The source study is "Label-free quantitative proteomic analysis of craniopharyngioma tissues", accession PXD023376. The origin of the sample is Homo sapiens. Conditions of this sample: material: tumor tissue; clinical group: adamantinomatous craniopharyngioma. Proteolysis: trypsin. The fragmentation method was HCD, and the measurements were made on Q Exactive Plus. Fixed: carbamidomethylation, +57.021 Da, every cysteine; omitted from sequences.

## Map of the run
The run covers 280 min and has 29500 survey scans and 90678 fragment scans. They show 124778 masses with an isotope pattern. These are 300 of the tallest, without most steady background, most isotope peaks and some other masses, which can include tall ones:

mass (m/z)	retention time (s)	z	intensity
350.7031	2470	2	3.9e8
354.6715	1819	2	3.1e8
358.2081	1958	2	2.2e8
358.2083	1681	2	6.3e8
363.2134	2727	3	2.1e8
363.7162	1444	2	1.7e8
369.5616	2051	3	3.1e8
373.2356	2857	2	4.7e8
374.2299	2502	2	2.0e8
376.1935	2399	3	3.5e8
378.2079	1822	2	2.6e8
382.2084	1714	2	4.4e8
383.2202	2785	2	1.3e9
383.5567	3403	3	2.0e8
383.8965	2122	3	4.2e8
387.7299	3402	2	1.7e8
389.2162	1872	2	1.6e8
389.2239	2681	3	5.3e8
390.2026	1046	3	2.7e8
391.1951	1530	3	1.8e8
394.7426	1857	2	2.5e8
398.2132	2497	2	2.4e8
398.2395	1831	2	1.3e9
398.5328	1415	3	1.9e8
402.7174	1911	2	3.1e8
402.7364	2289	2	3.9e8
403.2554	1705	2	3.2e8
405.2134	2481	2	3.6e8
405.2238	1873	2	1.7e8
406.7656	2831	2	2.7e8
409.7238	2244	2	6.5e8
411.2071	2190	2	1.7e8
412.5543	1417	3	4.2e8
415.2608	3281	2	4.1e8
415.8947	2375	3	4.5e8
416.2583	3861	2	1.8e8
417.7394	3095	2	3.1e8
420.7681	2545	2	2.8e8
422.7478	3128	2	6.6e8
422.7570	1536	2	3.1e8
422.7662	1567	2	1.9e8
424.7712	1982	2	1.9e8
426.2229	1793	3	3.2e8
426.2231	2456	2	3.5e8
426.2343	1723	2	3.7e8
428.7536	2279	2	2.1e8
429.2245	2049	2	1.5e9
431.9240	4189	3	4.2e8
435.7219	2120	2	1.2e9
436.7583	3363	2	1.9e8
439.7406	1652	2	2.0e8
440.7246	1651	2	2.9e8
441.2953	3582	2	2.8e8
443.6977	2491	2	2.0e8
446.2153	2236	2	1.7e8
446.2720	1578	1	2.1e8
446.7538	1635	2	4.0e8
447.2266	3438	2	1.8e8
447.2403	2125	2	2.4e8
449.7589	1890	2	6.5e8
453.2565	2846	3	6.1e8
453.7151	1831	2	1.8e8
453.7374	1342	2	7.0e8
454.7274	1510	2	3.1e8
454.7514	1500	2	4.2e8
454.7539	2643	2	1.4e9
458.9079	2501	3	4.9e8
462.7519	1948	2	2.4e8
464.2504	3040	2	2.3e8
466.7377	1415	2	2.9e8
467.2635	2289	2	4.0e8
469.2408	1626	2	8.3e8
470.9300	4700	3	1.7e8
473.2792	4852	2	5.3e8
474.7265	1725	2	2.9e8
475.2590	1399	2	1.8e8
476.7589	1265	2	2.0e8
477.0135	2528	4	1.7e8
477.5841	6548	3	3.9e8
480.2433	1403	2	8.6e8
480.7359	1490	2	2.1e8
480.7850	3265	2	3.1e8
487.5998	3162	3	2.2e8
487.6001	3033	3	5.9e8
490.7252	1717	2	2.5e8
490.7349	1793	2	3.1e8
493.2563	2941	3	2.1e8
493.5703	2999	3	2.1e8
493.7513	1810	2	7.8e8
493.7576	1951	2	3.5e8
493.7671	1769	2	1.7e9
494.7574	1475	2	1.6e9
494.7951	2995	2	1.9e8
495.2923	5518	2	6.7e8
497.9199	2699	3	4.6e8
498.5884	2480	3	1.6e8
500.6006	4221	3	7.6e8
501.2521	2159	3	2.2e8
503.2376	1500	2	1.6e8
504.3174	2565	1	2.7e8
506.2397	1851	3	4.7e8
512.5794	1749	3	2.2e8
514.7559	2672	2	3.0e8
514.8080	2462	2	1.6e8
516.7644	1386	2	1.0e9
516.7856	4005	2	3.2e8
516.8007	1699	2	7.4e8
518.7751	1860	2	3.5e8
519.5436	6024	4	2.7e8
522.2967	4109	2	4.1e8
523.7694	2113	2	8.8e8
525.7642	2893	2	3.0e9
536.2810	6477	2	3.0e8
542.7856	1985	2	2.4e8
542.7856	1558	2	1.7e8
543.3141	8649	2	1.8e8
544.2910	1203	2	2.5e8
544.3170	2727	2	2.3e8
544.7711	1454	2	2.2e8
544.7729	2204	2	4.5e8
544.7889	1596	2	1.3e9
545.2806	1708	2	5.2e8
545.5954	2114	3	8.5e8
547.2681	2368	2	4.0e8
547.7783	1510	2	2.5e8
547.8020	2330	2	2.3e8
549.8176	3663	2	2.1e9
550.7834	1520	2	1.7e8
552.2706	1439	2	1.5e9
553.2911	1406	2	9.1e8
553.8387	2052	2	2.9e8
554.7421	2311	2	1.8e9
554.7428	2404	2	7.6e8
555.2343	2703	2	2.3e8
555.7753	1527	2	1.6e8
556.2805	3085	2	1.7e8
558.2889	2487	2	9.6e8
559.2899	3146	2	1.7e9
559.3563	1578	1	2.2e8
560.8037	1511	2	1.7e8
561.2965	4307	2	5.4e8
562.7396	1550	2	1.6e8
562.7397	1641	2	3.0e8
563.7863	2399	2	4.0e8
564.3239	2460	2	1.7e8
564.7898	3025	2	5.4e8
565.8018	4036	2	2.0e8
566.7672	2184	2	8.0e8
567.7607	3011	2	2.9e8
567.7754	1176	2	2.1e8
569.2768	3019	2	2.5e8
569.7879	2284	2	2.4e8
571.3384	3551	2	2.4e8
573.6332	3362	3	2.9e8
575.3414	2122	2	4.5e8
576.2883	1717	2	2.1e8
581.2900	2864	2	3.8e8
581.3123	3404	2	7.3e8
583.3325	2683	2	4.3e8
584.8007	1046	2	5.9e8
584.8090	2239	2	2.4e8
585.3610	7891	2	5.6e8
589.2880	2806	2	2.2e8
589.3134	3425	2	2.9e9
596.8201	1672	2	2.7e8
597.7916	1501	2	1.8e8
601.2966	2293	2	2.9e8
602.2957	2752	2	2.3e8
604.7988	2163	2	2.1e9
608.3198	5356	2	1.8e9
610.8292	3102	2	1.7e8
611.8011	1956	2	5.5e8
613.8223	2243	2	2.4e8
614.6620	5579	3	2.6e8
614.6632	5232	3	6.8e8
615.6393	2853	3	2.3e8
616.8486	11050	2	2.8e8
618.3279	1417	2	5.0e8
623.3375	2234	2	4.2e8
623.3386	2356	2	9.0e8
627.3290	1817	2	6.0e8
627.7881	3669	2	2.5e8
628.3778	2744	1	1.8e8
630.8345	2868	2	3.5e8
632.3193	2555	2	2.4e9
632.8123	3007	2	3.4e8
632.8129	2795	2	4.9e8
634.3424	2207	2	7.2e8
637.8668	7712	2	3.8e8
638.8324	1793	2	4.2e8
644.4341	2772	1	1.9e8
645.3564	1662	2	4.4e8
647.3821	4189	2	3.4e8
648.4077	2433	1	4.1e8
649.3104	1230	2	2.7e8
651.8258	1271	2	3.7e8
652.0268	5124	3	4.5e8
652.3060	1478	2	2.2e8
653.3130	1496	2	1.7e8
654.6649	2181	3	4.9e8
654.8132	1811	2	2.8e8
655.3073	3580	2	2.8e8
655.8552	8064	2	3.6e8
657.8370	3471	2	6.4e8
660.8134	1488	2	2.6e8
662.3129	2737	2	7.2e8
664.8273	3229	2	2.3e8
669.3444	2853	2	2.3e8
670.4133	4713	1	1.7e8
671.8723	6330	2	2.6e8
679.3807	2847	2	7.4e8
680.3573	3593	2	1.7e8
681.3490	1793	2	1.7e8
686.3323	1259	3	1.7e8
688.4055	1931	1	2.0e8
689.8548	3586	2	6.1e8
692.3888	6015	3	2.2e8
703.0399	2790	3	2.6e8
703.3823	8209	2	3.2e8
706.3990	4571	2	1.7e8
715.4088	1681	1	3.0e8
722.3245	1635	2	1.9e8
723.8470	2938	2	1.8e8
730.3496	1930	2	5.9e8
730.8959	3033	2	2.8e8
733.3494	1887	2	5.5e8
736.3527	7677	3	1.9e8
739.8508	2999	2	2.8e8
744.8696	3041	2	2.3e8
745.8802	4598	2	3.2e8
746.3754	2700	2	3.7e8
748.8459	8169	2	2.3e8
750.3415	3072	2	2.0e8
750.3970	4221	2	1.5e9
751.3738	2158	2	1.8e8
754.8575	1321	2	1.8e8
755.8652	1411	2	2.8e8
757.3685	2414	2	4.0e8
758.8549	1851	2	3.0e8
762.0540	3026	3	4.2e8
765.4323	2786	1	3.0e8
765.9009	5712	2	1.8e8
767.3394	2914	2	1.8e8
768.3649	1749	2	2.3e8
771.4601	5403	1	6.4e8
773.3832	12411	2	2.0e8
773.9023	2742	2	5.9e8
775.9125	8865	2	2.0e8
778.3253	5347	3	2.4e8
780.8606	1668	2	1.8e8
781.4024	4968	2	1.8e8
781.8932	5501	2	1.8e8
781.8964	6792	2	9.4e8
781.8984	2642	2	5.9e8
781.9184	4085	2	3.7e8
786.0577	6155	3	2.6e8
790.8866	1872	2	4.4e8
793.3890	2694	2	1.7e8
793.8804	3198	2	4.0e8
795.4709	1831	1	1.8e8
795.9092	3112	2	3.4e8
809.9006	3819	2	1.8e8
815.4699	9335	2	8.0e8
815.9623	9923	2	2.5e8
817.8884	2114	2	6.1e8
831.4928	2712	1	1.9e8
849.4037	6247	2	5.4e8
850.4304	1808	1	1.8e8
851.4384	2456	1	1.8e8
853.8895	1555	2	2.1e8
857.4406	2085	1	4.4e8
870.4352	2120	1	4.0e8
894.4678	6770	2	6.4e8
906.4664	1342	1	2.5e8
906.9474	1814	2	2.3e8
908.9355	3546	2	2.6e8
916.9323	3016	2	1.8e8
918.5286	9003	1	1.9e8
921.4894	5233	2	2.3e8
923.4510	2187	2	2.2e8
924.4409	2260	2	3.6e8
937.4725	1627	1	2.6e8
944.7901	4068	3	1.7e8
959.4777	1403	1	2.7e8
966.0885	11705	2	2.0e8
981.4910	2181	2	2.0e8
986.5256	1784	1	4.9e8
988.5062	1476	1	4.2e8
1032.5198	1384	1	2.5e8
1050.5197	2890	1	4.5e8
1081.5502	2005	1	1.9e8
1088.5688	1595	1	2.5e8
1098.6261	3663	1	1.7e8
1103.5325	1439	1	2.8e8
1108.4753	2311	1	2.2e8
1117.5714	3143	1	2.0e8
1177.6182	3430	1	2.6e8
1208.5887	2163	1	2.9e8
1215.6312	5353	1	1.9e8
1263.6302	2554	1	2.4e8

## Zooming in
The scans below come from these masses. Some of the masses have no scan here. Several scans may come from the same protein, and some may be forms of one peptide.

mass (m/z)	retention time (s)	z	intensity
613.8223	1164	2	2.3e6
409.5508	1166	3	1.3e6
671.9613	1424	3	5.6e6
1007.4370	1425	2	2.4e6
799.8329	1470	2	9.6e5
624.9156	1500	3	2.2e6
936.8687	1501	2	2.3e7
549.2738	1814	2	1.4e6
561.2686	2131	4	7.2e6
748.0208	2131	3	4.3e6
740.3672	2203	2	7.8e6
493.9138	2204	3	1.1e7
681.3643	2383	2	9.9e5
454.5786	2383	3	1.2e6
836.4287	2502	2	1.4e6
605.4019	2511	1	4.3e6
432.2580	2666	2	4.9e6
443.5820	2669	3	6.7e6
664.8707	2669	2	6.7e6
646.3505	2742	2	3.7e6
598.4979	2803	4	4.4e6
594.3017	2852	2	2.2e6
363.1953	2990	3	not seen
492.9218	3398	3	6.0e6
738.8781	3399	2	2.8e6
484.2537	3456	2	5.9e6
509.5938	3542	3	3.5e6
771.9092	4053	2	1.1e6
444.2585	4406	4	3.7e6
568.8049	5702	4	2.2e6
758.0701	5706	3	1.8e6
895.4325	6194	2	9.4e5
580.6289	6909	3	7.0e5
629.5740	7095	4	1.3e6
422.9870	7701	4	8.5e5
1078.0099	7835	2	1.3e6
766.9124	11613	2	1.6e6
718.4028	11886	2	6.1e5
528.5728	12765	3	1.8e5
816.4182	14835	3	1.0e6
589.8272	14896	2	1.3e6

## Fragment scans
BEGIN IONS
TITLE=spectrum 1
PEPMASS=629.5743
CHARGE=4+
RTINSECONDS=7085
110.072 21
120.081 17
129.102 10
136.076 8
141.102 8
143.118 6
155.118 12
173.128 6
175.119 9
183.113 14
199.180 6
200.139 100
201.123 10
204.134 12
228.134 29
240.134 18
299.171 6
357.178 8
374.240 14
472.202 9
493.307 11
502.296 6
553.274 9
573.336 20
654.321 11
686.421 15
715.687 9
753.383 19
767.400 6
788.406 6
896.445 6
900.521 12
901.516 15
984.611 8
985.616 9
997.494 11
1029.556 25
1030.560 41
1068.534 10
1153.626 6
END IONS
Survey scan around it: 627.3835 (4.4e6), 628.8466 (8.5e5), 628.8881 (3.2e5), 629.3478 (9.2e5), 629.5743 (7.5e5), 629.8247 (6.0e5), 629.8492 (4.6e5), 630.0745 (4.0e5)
Explained peaks: 175.12: y1 +R, 553.27: y5, 654.32: y6 +T, 767.40: y7 +I, 896.45: y8 +E, 997.49: y9 +T, 1068.53: y10 +A, 715.69: y19³⁺, 753.38: y20³⁺ +L, 240.13: b3-H2O, 110.07: imm H, 120.08: imm F
Sequence: GSILDAMRPQQLHATEITSSGFR
Posterior probability: 90%
Next best: none in contention
Probable second peptide in the scan: NIEDVIAQGIGK (2+), giving 204.13: y2, 228.13: b2, 357.18: b3, 374.24: y4, 472.20: b4, 502.30: y5, 573.34: y6, 686.42: y7, 900.52: y9, 1029.56: y10

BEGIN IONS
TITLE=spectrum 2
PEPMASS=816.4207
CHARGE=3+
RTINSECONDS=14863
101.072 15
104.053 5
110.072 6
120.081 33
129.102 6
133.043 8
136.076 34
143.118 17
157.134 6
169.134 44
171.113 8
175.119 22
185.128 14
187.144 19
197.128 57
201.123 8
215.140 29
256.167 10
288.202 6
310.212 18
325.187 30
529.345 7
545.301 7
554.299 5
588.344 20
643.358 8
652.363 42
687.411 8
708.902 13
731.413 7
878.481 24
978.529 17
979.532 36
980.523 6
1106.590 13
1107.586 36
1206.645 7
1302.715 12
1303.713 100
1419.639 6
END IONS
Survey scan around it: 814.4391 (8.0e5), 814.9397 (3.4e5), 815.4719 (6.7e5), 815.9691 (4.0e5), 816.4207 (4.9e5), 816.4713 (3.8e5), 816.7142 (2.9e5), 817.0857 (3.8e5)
Explained peaks: -
Sequence: unidentified

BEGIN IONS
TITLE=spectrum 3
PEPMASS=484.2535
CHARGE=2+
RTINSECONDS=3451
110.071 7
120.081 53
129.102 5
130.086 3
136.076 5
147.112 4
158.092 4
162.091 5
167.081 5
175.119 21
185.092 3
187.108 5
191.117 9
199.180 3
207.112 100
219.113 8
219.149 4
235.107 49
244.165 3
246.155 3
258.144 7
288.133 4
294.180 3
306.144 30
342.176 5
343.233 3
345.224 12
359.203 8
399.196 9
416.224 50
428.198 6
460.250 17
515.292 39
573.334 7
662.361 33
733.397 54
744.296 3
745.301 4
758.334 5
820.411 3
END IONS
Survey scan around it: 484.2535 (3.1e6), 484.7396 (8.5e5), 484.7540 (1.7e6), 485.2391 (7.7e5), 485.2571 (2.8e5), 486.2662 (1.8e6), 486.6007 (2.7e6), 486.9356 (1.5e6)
Explained peaks: 175.12: y1 +R, 359.20: y3 +PS, 416.22: y4 +G, 515.29: y5 +V, 662.36: y6 +F, 733.40: y7 +A, 235.11: b2 +SF, 306.14: b3 +A, 158.09: y1-NH3, 342.18: y3-NH3, 399.20: y4-NH3, 288.13: b3-H2O, 207.11: a2, 167.08: int PS-H2O, 185.09: int PS, 191.12: int FA-CO, 219.11: int FA, 120.08: imm F
Sequence: SFAFVGPSR
Posterior probability: 99%
Next best: none in contention

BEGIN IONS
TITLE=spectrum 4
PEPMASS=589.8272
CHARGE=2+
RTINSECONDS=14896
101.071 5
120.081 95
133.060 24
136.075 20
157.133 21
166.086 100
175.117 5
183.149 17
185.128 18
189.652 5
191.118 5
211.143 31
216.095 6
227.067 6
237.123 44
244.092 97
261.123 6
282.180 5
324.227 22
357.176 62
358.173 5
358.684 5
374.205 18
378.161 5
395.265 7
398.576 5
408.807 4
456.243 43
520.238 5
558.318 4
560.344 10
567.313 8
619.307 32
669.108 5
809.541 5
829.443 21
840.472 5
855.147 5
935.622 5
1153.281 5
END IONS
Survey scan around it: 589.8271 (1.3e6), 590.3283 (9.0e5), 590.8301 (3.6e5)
Explained peaks: 166.09: y1 +F, 237.12: y2 +A, 560.34: y5 +PLL, 244.09: b2 +DQ, 357.18: b3 +L, 456.24: b4 +V, 619.31: b5 +Y, 829.44: b7 +PL, 227.07: b2-NH3, 216.10: a2, 157.13: int LA-CO, 183.15: int PL-CO, 185.13: int LA, 211.14: int PL, 261.12: int YP, 324.23: int PLL, 374.21: int YPL, 395.27: int PLLA, 101.07: imm Q, 120.08: imm F, 136.08: imm Y
Sequence: DQLVYPLLAF
Posterior probability: 99%
Next best: none in contention

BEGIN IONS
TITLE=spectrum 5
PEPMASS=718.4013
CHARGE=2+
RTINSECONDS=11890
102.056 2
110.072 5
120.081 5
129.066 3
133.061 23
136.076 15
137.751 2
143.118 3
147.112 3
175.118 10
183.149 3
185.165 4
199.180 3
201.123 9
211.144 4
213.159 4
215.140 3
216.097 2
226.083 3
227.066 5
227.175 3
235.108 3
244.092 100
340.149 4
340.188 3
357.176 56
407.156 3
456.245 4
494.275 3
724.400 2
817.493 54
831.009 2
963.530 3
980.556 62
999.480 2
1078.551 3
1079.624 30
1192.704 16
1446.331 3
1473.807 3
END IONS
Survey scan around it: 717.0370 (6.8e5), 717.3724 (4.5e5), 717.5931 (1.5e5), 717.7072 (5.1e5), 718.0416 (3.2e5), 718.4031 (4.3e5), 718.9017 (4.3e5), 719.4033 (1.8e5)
Compared with scan 4, the neutral mass is about 257.15 Da heavier. The peaks in common include scan 4's b2, b3 and b4. Shifted by that mass: that scan's y2 to 494.28 (y4 here), y5 to 817.49 (y7 here).
Explained peaks: 175.12: y1 +R, 494.28: y4 +AFT, 817.49: y7 +PLL, 980.56: y8 +Y, 1079.62: y9 +V, 1192.70: y10 +L, 244.09: b2 +DQ, 357.18: b3 +L, 456.25: b4 +V, 963.53: y8-NH3, 226.08: b2-H2O, 227.07: b2-NH3, 340.15: b3-NH3, 216.10: a2, 183.15: int PL-CO, 185.17: int LV-CO, 199.18: int LL-CO, 211.14: int PL, 213.16: int LV, 227.18: int LL, 120.08: imm F, 136.08: imm Y
Sequence: DQLVYPLLAFTR
Posterior probability: 99%
Next best: none in contention

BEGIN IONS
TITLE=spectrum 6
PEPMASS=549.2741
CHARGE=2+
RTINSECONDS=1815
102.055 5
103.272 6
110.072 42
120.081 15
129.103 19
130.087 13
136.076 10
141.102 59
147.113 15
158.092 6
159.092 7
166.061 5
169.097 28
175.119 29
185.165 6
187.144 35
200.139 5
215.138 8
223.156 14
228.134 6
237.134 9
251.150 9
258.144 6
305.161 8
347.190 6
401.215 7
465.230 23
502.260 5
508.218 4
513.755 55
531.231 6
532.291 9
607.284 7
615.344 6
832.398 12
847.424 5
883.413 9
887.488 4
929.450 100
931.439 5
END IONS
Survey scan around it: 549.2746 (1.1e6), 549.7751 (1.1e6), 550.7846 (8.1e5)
Explained peaks: 175.12: y1 +R, 401.22: y3 +PE, 502.26: y4 +T, 615.34: y5 +L, 832.40: y7 +GC, 929.45: y8 +P, 465.23: y8²⁺, 513.76: y9²⁺ +P, 169.10: b2 +AP, 158.09: y1-NH3, 305.16: b4-H2O, 141.10: a2, 187.14: int LT-CO, 215.14: int LT, 102.06: imm E
Sequence: APPGCLTPER
Posterior probability: 99%
Next best: none in contention

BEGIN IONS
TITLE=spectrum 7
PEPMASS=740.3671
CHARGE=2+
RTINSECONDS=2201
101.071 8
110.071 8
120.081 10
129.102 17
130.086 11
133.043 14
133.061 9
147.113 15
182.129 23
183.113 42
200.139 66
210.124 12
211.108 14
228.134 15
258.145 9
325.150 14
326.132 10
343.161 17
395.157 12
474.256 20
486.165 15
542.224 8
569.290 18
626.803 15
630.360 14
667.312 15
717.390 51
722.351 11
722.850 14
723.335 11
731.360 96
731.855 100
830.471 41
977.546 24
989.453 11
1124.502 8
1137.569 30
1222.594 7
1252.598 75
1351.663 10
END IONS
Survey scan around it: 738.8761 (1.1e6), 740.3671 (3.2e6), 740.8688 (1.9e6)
Explained peaks: 147.11: y1 +K, 474.26: y4 +PTE, 630.36: y5 +R, 717.39: y6 +S, 830.47: y7 +L, 977.55: y8 +F, 1137.57: y9 +C, 569.29: y9²⁺, 1252.60: y10 +D, 626.80: y10²⁺, 1351.66: y11 +V, 228.13: b2 +QV, 343.16: b3 +D, 667.31: b11²⁺, 129.10: y1-H2O, 130.09: y1-NH3, 258.15: y2-H2O, 210.12: b2-H2O, 211.11: b2-NH3, 325.15: b3-H2O, 326.13: b3-NH3, 486.17: b4-NH3, 989.45: b8-NH3, 101.07: a1, 200.14: a2, 731.36: precursor-H2O²⁺, 731.86: precursor-NH3²⁺, 120.08: imm F, 133.04: imm C(cam)
Sequence: QVDCFLSRPTEK
Posterior probability: 99%
Next best: none in contention

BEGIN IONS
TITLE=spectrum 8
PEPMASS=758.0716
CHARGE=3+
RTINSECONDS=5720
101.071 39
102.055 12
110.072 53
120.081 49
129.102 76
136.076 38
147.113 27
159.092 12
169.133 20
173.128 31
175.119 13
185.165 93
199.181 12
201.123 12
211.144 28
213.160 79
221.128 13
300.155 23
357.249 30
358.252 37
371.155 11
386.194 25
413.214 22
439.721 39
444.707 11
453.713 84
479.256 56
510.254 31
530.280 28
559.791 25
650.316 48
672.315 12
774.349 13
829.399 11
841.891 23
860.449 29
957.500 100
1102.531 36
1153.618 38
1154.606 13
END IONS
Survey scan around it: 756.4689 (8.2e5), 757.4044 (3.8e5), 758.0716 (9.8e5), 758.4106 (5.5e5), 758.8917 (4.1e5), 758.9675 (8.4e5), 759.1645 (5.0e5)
Explained peaks: 147.11: y1 +K, 650.32: y6, 860.45: y8 +PL, 957.50: y9 +P, 479.26: y9²⁺, 1153.62: y11 +PV, 672.32: b6, 453.71: b8²⁺ +PH, 510.25: b9²⁺ +L, 559.79: b10²⁺ +V, 129.10: y1-H2O, 444.71: b8-H2O²⁺, 221.13: a2, 185.17: int LV-CO, 211.14: int PL, 213.16: int LV, 101.07: imm Q, 102.06: imm E, 110.07: imm H, 120.08: imm F, 136.08: imm Y
Sequence: TFHTGQPHLVPVPPLPEYGGK picked at isotope +1
Posterior probability: 90%
Next best: none in contention

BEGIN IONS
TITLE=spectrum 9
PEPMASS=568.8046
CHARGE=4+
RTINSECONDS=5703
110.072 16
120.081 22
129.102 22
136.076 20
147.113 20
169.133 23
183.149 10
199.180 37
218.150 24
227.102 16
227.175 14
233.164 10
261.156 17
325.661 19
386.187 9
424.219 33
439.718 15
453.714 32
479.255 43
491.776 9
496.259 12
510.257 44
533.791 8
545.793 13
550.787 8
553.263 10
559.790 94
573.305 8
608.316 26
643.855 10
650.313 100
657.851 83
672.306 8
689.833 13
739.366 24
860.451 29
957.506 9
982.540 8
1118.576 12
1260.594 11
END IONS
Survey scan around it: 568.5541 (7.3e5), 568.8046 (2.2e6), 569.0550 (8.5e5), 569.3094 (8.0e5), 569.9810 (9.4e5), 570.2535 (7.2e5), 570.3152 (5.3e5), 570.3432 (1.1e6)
Explained peaks: 147.11: y1 +K, 261.16: y3 +GG, 424.22: y4 +Y, 553.26: y5 +E, 650.31: y6 +P, 325.66: y6²⁺, 860.45: y8 +PL, 957.51: y9 +P, 479.26: y9²⁺, 672.31: b6, 453.71: b8²⁺ +PH, 510.26: b9²⁺ +L, 1118.58: b10 +V, 559.79: b10²⁺, 608.32: b11²⁺ +P, 657.85: b12²⁺ +V, 129.10: y1-H2O, 550.79: b10-H2O²⁺, 227.10: int PE, 110.07: imm H, 120.08: imm F, 136.08: imm Y
Sequence: TFHTGQPHLVPVPPLPEYGGK picked at isotope +1
Posterior probability: 99%
Next best: none in contention

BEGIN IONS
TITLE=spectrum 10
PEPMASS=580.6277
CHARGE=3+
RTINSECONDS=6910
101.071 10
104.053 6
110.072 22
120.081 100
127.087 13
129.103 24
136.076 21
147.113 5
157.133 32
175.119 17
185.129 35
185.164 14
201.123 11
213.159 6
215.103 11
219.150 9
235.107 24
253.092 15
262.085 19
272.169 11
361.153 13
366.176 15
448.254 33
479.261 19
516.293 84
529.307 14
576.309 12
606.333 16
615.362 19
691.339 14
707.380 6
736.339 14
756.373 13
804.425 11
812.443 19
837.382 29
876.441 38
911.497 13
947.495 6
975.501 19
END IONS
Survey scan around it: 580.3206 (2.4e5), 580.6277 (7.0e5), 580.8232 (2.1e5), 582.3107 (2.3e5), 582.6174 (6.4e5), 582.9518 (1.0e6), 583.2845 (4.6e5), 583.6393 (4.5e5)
Explained peaks: 175.12: y1 +R, 736.34: y6, 837.38: y7 +T, 253.09: b2 +N(+0.98)H, 366.18: b3 +L, 479.26: b4 +L, 576.31: b5 +P, 691.34: b6 +D, 804.43: b7 +I, 361.15: int VTC, 101.07: imm Q, 110.07: imm H
Sequence: N(+0.98)HLLPDIVTCVQSSR
Posterior probability: 98%
Next best: none in contention

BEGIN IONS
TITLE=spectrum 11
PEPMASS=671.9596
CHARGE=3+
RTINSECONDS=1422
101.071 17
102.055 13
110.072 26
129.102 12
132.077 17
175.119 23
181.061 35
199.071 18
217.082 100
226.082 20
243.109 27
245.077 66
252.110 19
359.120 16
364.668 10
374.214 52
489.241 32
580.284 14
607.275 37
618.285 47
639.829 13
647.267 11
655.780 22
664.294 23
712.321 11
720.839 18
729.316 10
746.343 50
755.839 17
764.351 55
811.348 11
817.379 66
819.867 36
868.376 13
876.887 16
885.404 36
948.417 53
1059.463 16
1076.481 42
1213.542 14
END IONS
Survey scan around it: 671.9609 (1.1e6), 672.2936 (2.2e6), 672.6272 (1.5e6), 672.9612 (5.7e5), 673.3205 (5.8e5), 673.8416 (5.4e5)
Explained peaks: 175.12: y1 +R, 374.21: y3 +AQ, 489.24: y4 +D, 618.29: y5 +E, 746.34: y6 +Q, 817.38: y7 +A, 948.42: y8 +M, 1076.48: y9 +Q, 1213.54: y10 +H, 607.28: y10²⁺, 664.29: y11²⁺ +N, 720.84: y12²⁺ +I, 764.35: y13²⁺ +S, 885.40: y15²⁺ +NQ, 245.08: b2 +DE, 359.12: b3 +N, 729.32: y6-NH3, 364.67: y6-H2O²⁺, 1059.46: y9-NH3, 655.78: y11-NH3²⁺, 712.32: y12-NH3²⁺, 755.84: y13-NH3²⁺, 819.87: y14-NH3²⁺, 876.89: y15-NH3²⁺, 217.08: a2, 243.11: int NQ, 252.11: int NH, 101.07: imm Q, 102.06: imm E, 110.07: imm H
Sequence: DENQSINHQMAQEDAQR
Posterior probability: 99%
Next best: none in contention

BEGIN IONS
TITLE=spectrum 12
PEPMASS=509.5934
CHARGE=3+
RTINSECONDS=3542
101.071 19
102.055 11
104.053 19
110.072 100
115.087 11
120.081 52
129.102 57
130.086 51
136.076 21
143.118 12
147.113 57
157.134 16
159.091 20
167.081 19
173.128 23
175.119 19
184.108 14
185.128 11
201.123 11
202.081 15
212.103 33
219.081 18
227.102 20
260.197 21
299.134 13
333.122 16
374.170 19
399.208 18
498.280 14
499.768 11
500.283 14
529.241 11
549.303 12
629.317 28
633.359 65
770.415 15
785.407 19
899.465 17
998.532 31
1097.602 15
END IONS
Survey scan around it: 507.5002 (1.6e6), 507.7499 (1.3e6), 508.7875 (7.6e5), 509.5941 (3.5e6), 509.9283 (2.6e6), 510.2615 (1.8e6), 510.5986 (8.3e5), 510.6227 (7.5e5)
Explained peaks: 147.11: y1 +K, 260.20: y2 +L, 633.36: y5 +PEF, 770.42: y6 +H, 899.47: y7 +E, 998.53: y8 +V, 499.77: y8²⁺, 1097.60: y9 +V, 549.30: y9²⁺, 212.10: b2 +PN, 299.13: b3 +S, 529.24: b5 +MV, 129.10: y1-H2O, 130.09: y1-NH3, 184.11: a2, 202.08: int NS, 219.08: int SM, 227.10: int PE, 333.12: int NSM, 374.17: int PEF, 102.06: imm E, 104.05: imm M, 110.07: imm H, 120.08: imm F
Sequence: PNSMVVEHPEFLK
Posterior probability: 99%
Next best: none in contention

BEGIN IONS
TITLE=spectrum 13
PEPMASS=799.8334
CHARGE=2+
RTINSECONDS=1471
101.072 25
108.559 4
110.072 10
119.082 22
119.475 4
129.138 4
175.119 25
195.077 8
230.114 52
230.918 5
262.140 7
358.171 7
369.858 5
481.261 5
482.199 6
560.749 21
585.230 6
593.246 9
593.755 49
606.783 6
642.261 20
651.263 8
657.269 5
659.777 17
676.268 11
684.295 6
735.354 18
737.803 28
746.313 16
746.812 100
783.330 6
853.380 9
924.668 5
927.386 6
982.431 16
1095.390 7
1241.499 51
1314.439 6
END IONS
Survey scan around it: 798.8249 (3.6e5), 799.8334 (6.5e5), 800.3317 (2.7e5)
Explained peaks: 262.14: y2 +DK, 585.23: y4 +CY, 684.30: y5 +V, 927.39: y7 +EN, 1241.50: y10 +PGC, 230.11: b2 +TQ, 358.17: b3 +Q, 676.27: y11-H2O²⁺, 657.27: int PGCENV, 101.07: imm Q
Sequence: TQQPGCENVCYDK
Posterior probability: 99%
Next best: none in contention

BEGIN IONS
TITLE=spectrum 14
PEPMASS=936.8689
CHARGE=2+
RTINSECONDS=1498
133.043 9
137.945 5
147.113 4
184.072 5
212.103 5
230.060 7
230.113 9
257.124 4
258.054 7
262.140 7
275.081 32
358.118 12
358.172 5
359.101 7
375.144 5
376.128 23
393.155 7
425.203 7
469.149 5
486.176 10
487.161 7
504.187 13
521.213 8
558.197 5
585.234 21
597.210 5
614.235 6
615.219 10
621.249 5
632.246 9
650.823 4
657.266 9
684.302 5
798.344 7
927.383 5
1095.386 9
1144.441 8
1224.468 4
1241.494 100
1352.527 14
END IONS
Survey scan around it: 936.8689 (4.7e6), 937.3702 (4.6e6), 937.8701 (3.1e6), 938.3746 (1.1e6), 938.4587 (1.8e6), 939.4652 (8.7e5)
Relative to scan 13, this peptide measures about 274.07 Da heavier. Recurring here: scan 13's y2, y4, y5, y7 and y10. Moved by the same mass: that scan's b2 to 504.19 (b4 here), b3 to 632.25 (b5 here).
Explained peaks: 147.11: y1 +K, 262.14: y2 +D, 425.20: y3 +Y, 585.23: y4 +C, 684.30: y5 +V, 798.34: y6 +N, 927.38: y7 +E, 1144.44: y9 +GC, 1241.49: y10 +P, 621.25: y10²⁺, 275.08: b2 +CN, 376.13: b3 +T, 504.19: b4 +Q, 632.25: b5 +Q, 1224.47: y10-NH3, 1352.53: y11-NH3, 258.05: b2-NH3, 358.12: b3-H2O, 359.10: b3-NH3, 486.18: b4-H2O, 487.16: b4-NH3, 614.24: b5-H2O, 615.22: b5-NH3, 133.04: a1, 212.10: int TQ-H2O, 230.11: int TQ, 257.12: int QQ, 358.17: int TQQ, 558.20: int PGCEN, 657.27: int PGCENV
Sequence: CNTQQPGCENVCYDK
Posterior probability: 99%
Next best: none in contention

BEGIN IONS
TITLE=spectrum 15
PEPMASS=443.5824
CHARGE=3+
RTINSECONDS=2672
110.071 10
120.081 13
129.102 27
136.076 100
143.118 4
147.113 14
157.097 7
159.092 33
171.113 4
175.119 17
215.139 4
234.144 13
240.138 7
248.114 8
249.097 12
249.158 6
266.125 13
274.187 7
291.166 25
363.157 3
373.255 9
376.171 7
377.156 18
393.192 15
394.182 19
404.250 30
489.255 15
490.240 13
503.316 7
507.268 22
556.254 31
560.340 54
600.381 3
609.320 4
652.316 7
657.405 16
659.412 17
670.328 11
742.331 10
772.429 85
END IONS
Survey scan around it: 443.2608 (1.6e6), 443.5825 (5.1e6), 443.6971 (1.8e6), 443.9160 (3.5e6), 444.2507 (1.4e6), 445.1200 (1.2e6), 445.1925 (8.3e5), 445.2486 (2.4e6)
Explained peaks: 147.11: y1 +K, 234.14: y2 +S, 291.17: y3 +G, 404.25: y4 +L, 503.32: y5 +V, 560.34: y6 +G, 659.41: y7 +V, 266.13: b2 +QH, 394.18: b3 +Q, 507.27: b4 +L, 670.33: b5 +Y, 129.10: y1-H2O, 248.11: b2-H2O, 249.10: b2-NH3, 376.17: b3-H2O, 377.16: b3-NH3, 489.26: b4-H2O, 490.24: b4-NH3, 652.32: b5-H2O, 143.12: int LG-CO, 157.10: int VG, 171.11: int LG, 110.07: imm H, 136.08: imm Y
Sequence: QHQLYVGVLGSK
Posterior probability: 99%
Next best: none in contention

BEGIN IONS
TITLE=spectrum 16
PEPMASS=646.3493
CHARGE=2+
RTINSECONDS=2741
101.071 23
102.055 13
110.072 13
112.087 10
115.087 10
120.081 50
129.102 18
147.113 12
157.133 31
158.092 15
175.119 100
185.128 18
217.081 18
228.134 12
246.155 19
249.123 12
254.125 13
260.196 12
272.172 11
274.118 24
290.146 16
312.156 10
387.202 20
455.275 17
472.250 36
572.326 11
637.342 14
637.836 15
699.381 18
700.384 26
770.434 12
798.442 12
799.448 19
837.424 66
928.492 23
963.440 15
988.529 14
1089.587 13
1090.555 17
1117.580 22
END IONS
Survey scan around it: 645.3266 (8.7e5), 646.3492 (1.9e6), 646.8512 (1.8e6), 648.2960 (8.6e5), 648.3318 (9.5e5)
Explained peaks: 175.12: y1 +R, 837.42: y7, 185.13: b2 +AL, 455.28: b4 +NR, 770.43: b7 +PAF, 988.53: b9 +FA, 1117.58: b10 +E, 158.09: y1-NH3, 1090.56: y9-NH3, 157.13: a2, 1089.59: a10, 637.34: precursor-H2O²⁺, 637.84: precursor-NH3²⁺, 228.13: int LN, 102.06: imm E, 112.09: imm R-NH3, 120.08: imm F
Sequence: ALNRPAFFAER
Posterior probability: 99%
Next best: none in contention

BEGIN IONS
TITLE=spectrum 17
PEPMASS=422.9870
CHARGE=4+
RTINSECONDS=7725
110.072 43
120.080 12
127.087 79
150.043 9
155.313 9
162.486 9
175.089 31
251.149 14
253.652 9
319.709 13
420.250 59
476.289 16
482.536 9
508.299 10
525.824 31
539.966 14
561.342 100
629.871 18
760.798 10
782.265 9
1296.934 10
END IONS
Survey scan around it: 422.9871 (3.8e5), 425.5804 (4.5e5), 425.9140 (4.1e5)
Explained peaks: 319.71: y5²⁺, 476.29: y8²⁺ +LAE, 525.82: y9²⁺ +V, 561.34: y10²⁺ +A, 629.87: y11²⁺ +H, 420.25: y11³⁺, 539.97: y14³⁺ +MDL, 508.30: y4-NH3, 175.09: a2, 251.15: int LH, 110.07: imm H
Sequence: AMDLHAVLAELPRPR
Posterior probability: 90%
Next best: none in contention

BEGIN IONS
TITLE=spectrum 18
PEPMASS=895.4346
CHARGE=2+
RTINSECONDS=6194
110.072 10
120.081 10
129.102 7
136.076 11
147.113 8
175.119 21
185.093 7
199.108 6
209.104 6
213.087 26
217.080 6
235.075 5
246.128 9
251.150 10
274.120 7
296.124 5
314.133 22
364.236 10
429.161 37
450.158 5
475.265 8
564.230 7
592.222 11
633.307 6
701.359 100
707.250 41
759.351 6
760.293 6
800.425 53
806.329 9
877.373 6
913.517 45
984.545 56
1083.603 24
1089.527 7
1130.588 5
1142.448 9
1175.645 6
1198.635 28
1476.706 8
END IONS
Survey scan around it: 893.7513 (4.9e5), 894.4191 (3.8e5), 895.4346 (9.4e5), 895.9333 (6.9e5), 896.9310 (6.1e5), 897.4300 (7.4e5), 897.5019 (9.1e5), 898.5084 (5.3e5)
Explained peaks: 175.12: y1 +R, 475.27: y4 +SNV, 701.36: y6 +PE, 800.43: y7 +V, 913.52: y8 +L, 984.55: y9 +A, 1083.60: y10 +V, 1198.64: y11 +D, 1476.71: y13 +DY, 213.09: b2 +PD, 314.13: b3 +T, 429.16: b4 +D, 592.22: b5 +Y, 707.25: b6 +D, 806.33: b7 +V, 877.37: b8 +A, 1089.53: b10 +LV, 296.12: b3-H2O, 185.09: a2, 564.23: a5, 217.08: int DT, 136.08: imm Y
Sequence: PDTDYDVALVPESNVR
Posterior probability: 99%
Next best: none in contention

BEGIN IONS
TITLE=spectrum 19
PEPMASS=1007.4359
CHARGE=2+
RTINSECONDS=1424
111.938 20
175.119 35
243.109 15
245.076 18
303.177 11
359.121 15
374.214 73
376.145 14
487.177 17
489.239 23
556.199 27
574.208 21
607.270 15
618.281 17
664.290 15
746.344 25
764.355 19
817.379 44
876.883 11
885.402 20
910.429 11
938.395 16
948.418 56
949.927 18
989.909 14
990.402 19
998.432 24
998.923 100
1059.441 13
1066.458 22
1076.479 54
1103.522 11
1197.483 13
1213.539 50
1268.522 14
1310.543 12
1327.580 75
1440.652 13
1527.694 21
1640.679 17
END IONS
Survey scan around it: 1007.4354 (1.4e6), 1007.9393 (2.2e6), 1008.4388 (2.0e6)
The same neutral mass as scan 11, at another charge and at about the same time. Recurring here: that scan's y7, y8, y9, y10, y10²⁺, y11²⁺, y13²⁺ and y15²⁺.
Explained peaks: 175.12: y1 +R, 303.18: y2 +Q, 374.21: y3 +A, 489.24: y4 +D, 618.28: y5 +E, 746.34: y6 +Q, 817.38: y7 +A, 948.42: y8 +M, 1076.48: y9 +Q, 1213.54: y10 +H, 607.27: y10²⁺, 1327.58: y11 +N, 664.29: y11²⁺, 1440.65: y12 +I, 1527.69: y13 +S, 764.36: y13²⁺, 885.40: y15²⁺ +NQ, 949.93: y16²⁺ +E, 245.08: b2 +DE, 359.12: b3 +N, 487.18: b4 +Q, 574.21: b5 +S, 938.40: b8 +INH, 1066.46: b9 +Q, 1197.48: b10 +M, 1268.52: b11 +A, 1640.68: b14 +QED, 1059.44: y9-NH3, 1310.54: y11-NH3, 876.88: y15-NH3²⁺, 556.20: b5-H2O, 998.43: precursor-H2O²⁺, 998.92: precursor-NH3²⁺, 243.11: int NQ
Sequence: DENQSINHQMAQEDAQR
Posterior probability: 99%
Next best: none in contention

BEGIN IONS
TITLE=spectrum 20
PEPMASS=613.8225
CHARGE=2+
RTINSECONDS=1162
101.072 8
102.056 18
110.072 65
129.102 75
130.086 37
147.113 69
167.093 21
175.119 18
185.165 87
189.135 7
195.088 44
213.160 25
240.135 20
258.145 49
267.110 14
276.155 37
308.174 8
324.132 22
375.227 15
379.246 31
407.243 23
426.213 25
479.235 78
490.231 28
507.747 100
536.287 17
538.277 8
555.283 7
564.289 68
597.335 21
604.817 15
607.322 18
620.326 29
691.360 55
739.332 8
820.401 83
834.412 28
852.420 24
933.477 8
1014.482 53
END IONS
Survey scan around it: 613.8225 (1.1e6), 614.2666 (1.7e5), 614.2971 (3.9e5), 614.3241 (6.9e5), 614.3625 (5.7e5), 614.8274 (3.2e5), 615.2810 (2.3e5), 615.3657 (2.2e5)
Explained peaks: 147.11: y1 +K, 276.16: y2 +E, 375.23: y3 +V, 620.33: y6 +SGT, 691.36: y7 +A, 820.40: y8 +E, 479.24: y9²⁺ +H, 1014.48: y10 +G, 507.75: y10²⁺, 564.29: y11²⁺ +L, 213.16: b2 +VL, 407.24: b4 +GH, 536.29: b5 +E, 607.32: b6 +A, 852.42: b9 +SGT, 129.10: y1-H2O, 130.09: y1-NH3, 258.15: y2-H2O, 555.28: y11-H2O²⁺, 834.41: b9-H2O, 933.48: b10-H2O, 185.17: a2, 379.25: a4, 604.82: precursor-H2O²⁺, 167.09: int GH-CO, 195.09: int GH, 267.11: int HE, 308.17: int LGH, 324.13: int GHE, 102.06: imm E, 110.07: imm H
Sequence: VLGHEASGTVEK
Posterior probability: 99%
Next best: none in contention

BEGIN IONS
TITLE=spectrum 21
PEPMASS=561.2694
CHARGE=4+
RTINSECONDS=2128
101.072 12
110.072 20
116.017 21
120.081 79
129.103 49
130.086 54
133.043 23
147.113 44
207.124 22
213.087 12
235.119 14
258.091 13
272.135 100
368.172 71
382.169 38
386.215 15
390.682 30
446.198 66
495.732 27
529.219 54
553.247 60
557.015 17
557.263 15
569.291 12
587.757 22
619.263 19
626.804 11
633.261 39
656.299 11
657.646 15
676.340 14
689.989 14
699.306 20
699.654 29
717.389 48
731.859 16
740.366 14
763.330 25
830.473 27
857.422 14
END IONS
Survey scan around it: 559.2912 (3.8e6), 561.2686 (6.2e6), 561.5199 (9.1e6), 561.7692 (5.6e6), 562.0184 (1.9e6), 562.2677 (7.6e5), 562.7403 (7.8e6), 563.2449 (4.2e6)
Against scan 7, this peptide measures about 762.33 Da heavier. Recurring here: scan 7's y1, y6, y7, y9²⁺ and y10²⁺.
Explained peaks: 147.11: y1 +K, 717.39: y6, 830.47: y7 +L, 569.29: y9²⁺ +CF, 626.80: y10²⁺ +D, 676.34: y11²⁺ +V, 740.37: y12²⁺ +Q, 857.42: y14²⁺ +PH, 657.65: y16³⁺ +PC, 272.14: b2 +RD, 529.22: b4 +PC, 763.33: b6 +PH, 382.17: b6²⁺, 446.20: b7²⁺ +Q, 495.73: b8²⁺ +V, 553.25: b9²⁺ +D, 633.26: b10²⁺ +C, 656.30: b16³⁺, 129.10: y1-H2O, 130.09: y1-NH3, 731.86: y12-NH3²⁺, 557.02: precursor-NH3⁴⁺, 207.12: int PH-CO, 213.09: int DP, 235.12: int PH, 258.09: int PC, 101.07: imm Q, 110.07: imm H, 120.08: imm F, 133.04: imm C(cam), 557.26: precursor-NH3⁴⁺ iso1
Sequence: RDPCPHQVDCFLSRPTEK
Posterior probability: 99%
Next best: none in contention

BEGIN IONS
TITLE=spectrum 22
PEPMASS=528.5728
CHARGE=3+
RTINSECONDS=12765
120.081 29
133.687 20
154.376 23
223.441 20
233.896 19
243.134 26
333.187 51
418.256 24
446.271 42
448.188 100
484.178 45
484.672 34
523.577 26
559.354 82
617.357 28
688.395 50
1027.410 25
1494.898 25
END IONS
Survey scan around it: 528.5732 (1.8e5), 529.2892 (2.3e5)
Explained peaks: -
Sequence: none found

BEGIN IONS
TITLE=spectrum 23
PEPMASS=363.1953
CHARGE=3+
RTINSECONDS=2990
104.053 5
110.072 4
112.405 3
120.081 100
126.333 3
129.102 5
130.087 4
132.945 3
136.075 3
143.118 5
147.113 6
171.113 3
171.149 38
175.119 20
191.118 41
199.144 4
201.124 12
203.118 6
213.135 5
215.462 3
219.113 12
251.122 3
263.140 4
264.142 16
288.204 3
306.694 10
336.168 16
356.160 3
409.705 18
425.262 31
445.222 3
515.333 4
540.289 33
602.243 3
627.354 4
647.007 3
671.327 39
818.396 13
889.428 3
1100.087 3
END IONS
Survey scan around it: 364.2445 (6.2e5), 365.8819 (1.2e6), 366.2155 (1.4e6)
Explained peaks: 175.12: y1 +R, 288.20: y2 +I, 425.26: y3 +H, 213.14: y3²⁺, 540.29: y4 +D, 671.33: y5 +M, 336.17: y5²⁺, 818.40: y6 +F, 409.71: y6²⁺, 889.43: y7 +A, 445.22: y7²⁺, 199.14: b2 +VV, 171.15: a2, 143.12: int VA-CO, 171.11: int VA, 191.12: int AF-CO, 219.11: int AF, 104.05: imm M, 110.07: imm H, 120.08: imm F
Sequence: VVAFMDHIR
Posterior probability: 99%
Next best: none in contention

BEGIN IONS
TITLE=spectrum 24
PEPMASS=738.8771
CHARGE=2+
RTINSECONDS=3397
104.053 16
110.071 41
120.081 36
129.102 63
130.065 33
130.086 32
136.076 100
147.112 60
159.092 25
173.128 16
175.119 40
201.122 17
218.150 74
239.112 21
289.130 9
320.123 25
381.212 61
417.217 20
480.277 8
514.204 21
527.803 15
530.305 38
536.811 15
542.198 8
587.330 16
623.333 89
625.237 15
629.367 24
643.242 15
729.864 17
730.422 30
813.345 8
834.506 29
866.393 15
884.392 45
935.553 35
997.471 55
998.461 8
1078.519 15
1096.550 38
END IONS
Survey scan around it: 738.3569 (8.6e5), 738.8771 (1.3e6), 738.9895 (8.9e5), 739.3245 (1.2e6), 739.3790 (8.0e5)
Explained peaks: 147.11: y1 +K, 218.15: y2 +A, 381.21: y3 +Y, 480.28: y4 +V, 834.51: y8, 935.55: y9 +T, 536.81: y10²⁺ +H, 587.33: y11²⁺ +T, 542.20: b5, 643.24: b6 +T, 813.35: b8 +GL, 884.39: b9 +A, 997.47: b10 +L, 1096.55: b11 +V, 129.10: y1-H2O, 130.09: y1-NH3, 201.12: y2-NH3, 527.80: y10-H2O²⁺, 625.24: b6-H2O, 866.39: b9-H2O, 1078.52: b11-H2O, 514.20: a5, 729.86: precursor-H2O²⁺, 239.11: int TH, 104.05: imm M, 110.07: imm H, 136.08: imm Y
Sequence: MGDTHTGLALVYAK
Posterior probability: 99%
Next best: none in contention

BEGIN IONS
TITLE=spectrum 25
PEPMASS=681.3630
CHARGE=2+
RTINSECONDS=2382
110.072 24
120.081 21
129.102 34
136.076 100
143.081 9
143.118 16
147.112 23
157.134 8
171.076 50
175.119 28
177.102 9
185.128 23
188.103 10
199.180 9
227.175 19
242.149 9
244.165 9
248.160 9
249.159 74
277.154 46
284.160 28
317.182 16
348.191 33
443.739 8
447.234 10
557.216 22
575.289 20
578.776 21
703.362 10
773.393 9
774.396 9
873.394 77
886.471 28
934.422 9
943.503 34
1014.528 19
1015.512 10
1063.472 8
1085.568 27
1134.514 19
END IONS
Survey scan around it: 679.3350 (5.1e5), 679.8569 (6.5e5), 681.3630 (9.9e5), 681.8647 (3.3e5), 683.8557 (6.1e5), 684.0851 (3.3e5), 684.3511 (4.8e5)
Explained peaks: 147.11: y1 +K, 447.23: y3 +YH, 575.29: y4 +Q, 886.47: y7 +PTI, 443.74: y7²⁺, 943.50: y8 +G, 1014.53: y9 +A, 1085.57: y10 +A, 277.15: b2 +YL, 348.19: b3 +A, 129.10: y1-H2O, 249.16: a2, 143.08: int AA, 157.13: int LA-CO, 185.13: int LA, 242.15: int IQ, 110.07: imm H, 136.08: imm Y
Sequence: YLAAGPTIQYHK
Posterior probability: 99%
Next best: none in contention

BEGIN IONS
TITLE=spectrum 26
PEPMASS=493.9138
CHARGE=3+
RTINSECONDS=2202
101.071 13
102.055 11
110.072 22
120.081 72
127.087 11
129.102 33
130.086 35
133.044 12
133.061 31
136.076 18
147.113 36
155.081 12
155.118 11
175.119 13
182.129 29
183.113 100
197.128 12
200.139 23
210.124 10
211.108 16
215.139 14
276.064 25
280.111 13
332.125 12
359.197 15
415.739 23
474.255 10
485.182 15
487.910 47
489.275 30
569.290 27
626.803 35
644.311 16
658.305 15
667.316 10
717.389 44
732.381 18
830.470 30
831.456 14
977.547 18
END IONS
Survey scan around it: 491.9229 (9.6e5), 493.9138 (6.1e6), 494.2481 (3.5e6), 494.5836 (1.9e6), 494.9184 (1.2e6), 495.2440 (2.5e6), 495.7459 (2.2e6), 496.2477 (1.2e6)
Same neutral mass as scan 7, in a different charge state and at about the same time. Recurring here: scan 7's b11²⁺, y1, y4, y6, y7, y8, y9²⁺ and y10²⁺.
Explained peaks: 147.11: y1 +K, 474.26: y4 +PTE, 717.39: y6 +SR, 359.20: y6²⁺, 830.47: y7 +L, 415.74: y7²⁺, 977.55: y8 +F, 489.28: y8²⁺, 569.29: y9²⁺ +C, 626.80: y10²⁺ +D, 667.32: b11²⁺, 129.10: y1-H2O, 130.09: y1-NH3, 210.12: b2-H2O, 211.11: b2-NH3, 485.18: b4-H2O, 658.31: b11-H2O²⁺, 101.07: a1, 200.14: a2, 487.91: precursor-H2O³⁺, 276.06: int DC, 102.06: imm E, 120.08: imm F, 133.04: imm C(cam)
Sequence: QVDCFLSRPTEK
Posterior probability: 99%
Next best: none in contention

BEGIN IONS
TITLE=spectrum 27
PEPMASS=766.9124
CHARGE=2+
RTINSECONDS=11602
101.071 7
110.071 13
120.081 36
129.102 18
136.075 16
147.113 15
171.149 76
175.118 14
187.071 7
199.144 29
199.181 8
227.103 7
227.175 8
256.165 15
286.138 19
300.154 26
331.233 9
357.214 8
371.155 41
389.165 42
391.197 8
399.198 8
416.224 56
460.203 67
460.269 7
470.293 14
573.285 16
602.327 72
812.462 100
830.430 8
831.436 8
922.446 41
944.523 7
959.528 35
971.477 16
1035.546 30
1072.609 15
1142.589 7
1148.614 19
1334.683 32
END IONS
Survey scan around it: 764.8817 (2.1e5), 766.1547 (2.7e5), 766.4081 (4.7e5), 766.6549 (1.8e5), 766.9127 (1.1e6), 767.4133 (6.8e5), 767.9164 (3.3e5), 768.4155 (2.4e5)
Explained peaks: 147.11: y1 +K, 331.23: y3 +LA, 460.27: y4 +E, 922.45: y8, 1035.55: y9 +L, 1148.61: y10 +L, 1334.68: y12 +GE, 199.14: b2 +VV, 256.17: b3 +G, 129.10: y1-H2O, 171.15: a2, 286.14: int VGE, 300.15: int GEL, 120.08: imm F
Sequence: VVGELLDEAFELAK
Posterior probability: 99%
Next best: none in contention

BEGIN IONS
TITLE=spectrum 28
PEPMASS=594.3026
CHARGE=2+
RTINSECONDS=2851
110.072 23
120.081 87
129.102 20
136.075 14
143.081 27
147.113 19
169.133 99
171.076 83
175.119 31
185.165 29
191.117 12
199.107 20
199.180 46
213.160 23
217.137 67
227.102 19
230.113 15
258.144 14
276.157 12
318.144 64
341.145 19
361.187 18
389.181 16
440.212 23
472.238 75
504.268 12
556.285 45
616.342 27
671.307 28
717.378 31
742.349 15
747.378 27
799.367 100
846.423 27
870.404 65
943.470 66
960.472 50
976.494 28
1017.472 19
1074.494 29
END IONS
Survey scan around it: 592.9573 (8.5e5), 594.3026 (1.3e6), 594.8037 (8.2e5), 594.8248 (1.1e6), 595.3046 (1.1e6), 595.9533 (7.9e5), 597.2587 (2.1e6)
Explained peaks: 147.11: y1 +K, 276.16: y2 +E, 504.27: y4 +VE, 717.38: y6 +NV, 846.42: y7 +E, 943.47: y8 +P, 472.24: y8²⁺, 1074.49: y9 +M, 129.10: y1-H2O, 258.14: y2-H2O, 217.14: a2, 341.15: int PEN, 440.21: int PENV
Sequence: LMPENVVEEK
Posterior probability: 99%
Next best: none in contention

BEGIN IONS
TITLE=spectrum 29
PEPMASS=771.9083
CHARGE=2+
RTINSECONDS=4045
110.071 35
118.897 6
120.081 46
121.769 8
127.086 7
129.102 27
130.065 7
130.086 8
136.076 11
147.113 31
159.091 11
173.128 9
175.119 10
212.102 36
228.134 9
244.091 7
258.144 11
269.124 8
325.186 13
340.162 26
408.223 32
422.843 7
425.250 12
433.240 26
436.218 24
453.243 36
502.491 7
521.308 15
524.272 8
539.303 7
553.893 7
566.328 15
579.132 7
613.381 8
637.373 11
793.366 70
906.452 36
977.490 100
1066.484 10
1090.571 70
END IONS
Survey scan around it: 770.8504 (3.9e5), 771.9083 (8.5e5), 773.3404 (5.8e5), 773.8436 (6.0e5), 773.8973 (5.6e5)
Explained peaks: 147.11: y1 +K, 433.24: y4 +SAQ, 793.37: y8, 906.45: y9 +I, 977.49: y10 +A, 1090.57: y11 +I, 340.16: b4, 453.24: b5 +L, 566.33: b6 +I, 637.37: b7 +A, 129.10: y1-H2O, 130.09: y1-NH3, 258.14: y2-NH3, 436.22: b5-NH3, 425.25: a5, 212.10: int PN, 228.13: int NL, 269.12: int GPN, 325.19: int PNL
Sequence: AGPNLIAIGSSESAQK
Posterior probability: 90%
Next best: none in contention

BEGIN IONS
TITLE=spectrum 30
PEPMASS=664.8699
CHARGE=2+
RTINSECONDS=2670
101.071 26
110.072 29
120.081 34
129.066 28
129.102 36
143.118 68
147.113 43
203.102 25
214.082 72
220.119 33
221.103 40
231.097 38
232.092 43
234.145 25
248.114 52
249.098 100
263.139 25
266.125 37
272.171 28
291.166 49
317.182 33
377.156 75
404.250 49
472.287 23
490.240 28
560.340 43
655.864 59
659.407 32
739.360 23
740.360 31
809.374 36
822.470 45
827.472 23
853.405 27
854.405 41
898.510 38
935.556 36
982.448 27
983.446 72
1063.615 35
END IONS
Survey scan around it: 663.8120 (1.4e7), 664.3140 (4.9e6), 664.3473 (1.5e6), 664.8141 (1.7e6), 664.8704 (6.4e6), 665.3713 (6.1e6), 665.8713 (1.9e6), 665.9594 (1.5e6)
Same neutral mass as scan 15, at another charge and at about the same time. Shared peaks include scan 15's b2, y1, y2, y3, y4, y6 and y7.
Explained peaks: 147.11: y1 +K, 234.15: y2 +S, 291.17: y3 +G, 404.25: y4 +L, 560.34: y6 +GV, 659.41: y7 +V, 822.47: y8 +Y, 935.56: y9 +L, 1063.62: y10 +Q, 266.13: b2 +QH, 129.10: y1-H2O, 248.11: b2-H2O, 249.10: b2-NH3, 377.16: b3-NH3, 490.24: b4-NH3, 101.07: a1, 655.86: precursor-H2O²⁺, 263.14: int YV, 110.07: imm H
Sequence: QHQLYVGVLGSK
Posterior probability: 99%
Next best: none in contention

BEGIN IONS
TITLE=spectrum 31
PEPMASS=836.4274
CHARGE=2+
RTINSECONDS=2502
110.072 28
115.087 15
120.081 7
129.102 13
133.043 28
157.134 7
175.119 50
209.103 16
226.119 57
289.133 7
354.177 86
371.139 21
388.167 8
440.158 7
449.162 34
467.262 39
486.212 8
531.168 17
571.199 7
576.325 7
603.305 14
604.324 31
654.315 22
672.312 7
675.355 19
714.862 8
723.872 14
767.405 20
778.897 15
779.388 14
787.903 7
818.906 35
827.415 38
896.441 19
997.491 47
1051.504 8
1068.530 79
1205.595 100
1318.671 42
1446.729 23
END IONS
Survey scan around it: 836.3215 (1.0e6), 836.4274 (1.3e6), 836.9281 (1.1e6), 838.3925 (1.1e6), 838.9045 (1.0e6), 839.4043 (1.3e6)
Relative to scan 1, the neutral mass is about 843.43 Da lighter. The peaks in common include scan 1's y1, y6, y7, y8, y9 and y10.
Explained peaks: 175.12: y1 +R, 654.32: y6, 767.41: y7 +I, 896.44: y8 +E, 997.49: y9 +T, 1068.53: y10 +A, 1205.60: y11 +H, 603.31: y11²⁺, 1318.67: y12 +L, 1446.73: y13 +Q, 723.87: y13²⁺, 787.90: y14²⁺ +Q, 226.12: b2 +PQ, 354.18: b3 +Q, 467.26: b4 +L, 604.32: b5 +H, 675.36: b6 +A, 1051.50: y10-NH3, 714.86: y13-H2O²⁺, 778.90: y14-H2O²⁺, 779.39: y14-NH3²⁺, 576.33: a5, 827.42: precursor-H2O²⁺, 209.10: int HA, 110.07: imm H, 120.08: imm F
Sequence: PQQLHATEITSSGFR
Posterior probability: 99%
Next best: none in contention

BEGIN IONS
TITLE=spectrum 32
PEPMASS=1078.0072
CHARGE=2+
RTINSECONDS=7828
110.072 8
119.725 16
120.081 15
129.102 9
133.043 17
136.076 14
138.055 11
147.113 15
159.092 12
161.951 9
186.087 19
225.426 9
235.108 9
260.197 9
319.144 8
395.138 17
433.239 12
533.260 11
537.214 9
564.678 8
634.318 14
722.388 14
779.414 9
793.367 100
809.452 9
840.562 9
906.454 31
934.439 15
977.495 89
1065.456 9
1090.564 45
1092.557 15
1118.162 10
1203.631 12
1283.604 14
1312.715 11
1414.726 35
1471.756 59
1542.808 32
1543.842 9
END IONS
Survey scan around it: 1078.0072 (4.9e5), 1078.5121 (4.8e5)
Compared with scan 29, this peptide measures about 612.20 Da heavier. The peaks in common include that scan's y1, y4, y8, y9, y10 and y11. Moved by the same mass: that scan's b5 to 1065.46 (b10 here).
Explained peaks: 147.11: y1 +K, 433.24: y4 +SAQ, 793.37: y8, 906.45: y9 +I, 977.50: y10 +A, 1090.56: y11 +I, 1471.76: y15, 1542.81: y16 +A, 235.11: b2 +SF, 395.14: b3 +C, 1065.46: b10, 129.10: y1-H2O, 120.08: imm F, 133.04: imm C(cam)
Sequence: SFCSMAGPNLIAIGSSESAQK
Posterior probability: 99%
Next best: none in contention

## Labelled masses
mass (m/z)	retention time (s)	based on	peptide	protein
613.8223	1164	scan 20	VLGHEASGTVEK	SORD
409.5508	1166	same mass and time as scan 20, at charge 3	VLGHEASGTVEK	SORD
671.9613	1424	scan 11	DENQSINHQMAQEDAQR	ANXA7
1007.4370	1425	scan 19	DENQSINHQMAQEDAQR	ANXA7
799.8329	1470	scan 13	TQQPGCENVCYDK	GJA1
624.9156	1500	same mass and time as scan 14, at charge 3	CNTQQPGCENVCYDK	GJA1
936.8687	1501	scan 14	CNTQQPGCENVCYDK	GJA1
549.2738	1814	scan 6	APPGCLTPER	DGLUCY
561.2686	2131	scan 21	RDPCPHQVDCFLSRPTEK	GJA1
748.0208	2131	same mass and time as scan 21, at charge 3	RDPCPHQVDCFLSRPTEK	GJA1
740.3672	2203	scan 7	QVDCFLSRPTEK	GJA1
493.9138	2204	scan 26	QVDCFLSRPTEK	GJA1
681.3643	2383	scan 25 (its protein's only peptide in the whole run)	YLAAGPTIQYHK	VANGL2 (rests on one peptide)
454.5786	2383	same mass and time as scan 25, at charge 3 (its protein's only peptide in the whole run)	YLAAGPTIQYHK	VANGL2 (rests on one peptide)
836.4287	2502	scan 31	PQQLHATEITSSGFR	VWA1
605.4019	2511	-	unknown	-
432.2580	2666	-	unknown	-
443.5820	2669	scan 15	QHQLYVGVLGSK	DDAH1
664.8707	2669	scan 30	QHQLYVGVLGSK	DDAH1
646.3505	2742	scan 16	ALNRPAFFAER	ANXA7
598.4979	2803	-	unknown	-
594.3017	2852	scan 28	LMPENVVEEK	NRBP2
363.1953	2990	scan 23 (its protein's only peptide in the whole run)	VVAFMDHIR	NR2F2 (or a close relative) (rests on one peptide)
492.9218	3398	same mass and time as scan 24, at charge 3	MGDTHTGLALVYAK	VWA1
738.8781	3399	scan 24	MGDTHTGLALVYAK	VWA1
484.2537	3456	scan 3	SFAFVGPSR	NDUFA9
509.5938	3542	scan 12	PNSMVVEHPEFLK	GSN
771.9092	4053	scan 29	AGPNLIAIGSSESAQK	DDAH1
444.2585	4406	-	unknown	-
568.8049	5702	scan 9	TFHTGQPHLVPVPPLPEYGGK picked at isotope +1	ATP5PB
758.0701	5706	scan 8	TFHTGQPHLVPVPPLPEYGGK picked at isotope +1	ATP5PB
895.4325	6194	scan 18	PDTDYDVALVPESNVR	VWA1
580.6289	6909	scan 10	N(+0.98)HLLPDIVTCVQSSR	NTPCR
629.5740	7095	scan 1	GSILDAMRPQQLHATEITSSGFR	VWA1
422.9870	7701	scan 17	AMDLHAVLAELPRPR	NRBP2
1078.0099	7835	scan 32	SFCSMAGPNLIAIGSSESAQK	DDAH1
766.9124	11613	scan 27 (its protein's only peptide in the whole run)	VVGELLDEAFELAK	SDS (rests on one peptide)
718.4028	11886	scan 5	DQLVYPLLAFTR	FBXO7
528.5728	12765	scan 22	unknown	-
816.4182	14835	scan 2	unknown	-
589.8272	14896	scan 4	DQLVYPLLAF	FBXO7

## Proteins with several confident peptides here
- Scans 1, 18, 24 and 31: 4 peptides of von Willebrand factor A domain-containing protein 1 (VWA1, Q6PCB0). These scans cover residues 108-121, 207-229 and 275-290 of its 445 residues.
- Scans 4 and 5: 2 peptides of F-box only protein 7 (FBXO7, Q9Y3I1). These scans cover residues 310-321 of its 522 residues.
- Scans 7, 13, 14, 21 and 26: 4 peptides of Gap junction alpha-1 protein (GJA1, P17302). These scans cover residues 54-68 and 189-206 of its 382 residues.
- Scans 11, 16 and 19: 2 peptides of Annexin A7 (ANXA7, P20073). These scans cover residues 332-348 and 414-424 of its 488 residues.
- Scans 15, 29, 30 and 32: 3 peptides of N(G),N(G)-dimethylarginine dimethylaminohydrolase 1 (DDAH1, O94760). These scans cover residues 46-57 and 176-196 of its 285 residues.
- Scans 17 and 28: 2 peptides of Nuclear receptor-binding protein 2 (NRBP2, Q9NSY0). These scans cover residues 326-335 and 338-352 of its 501 residues.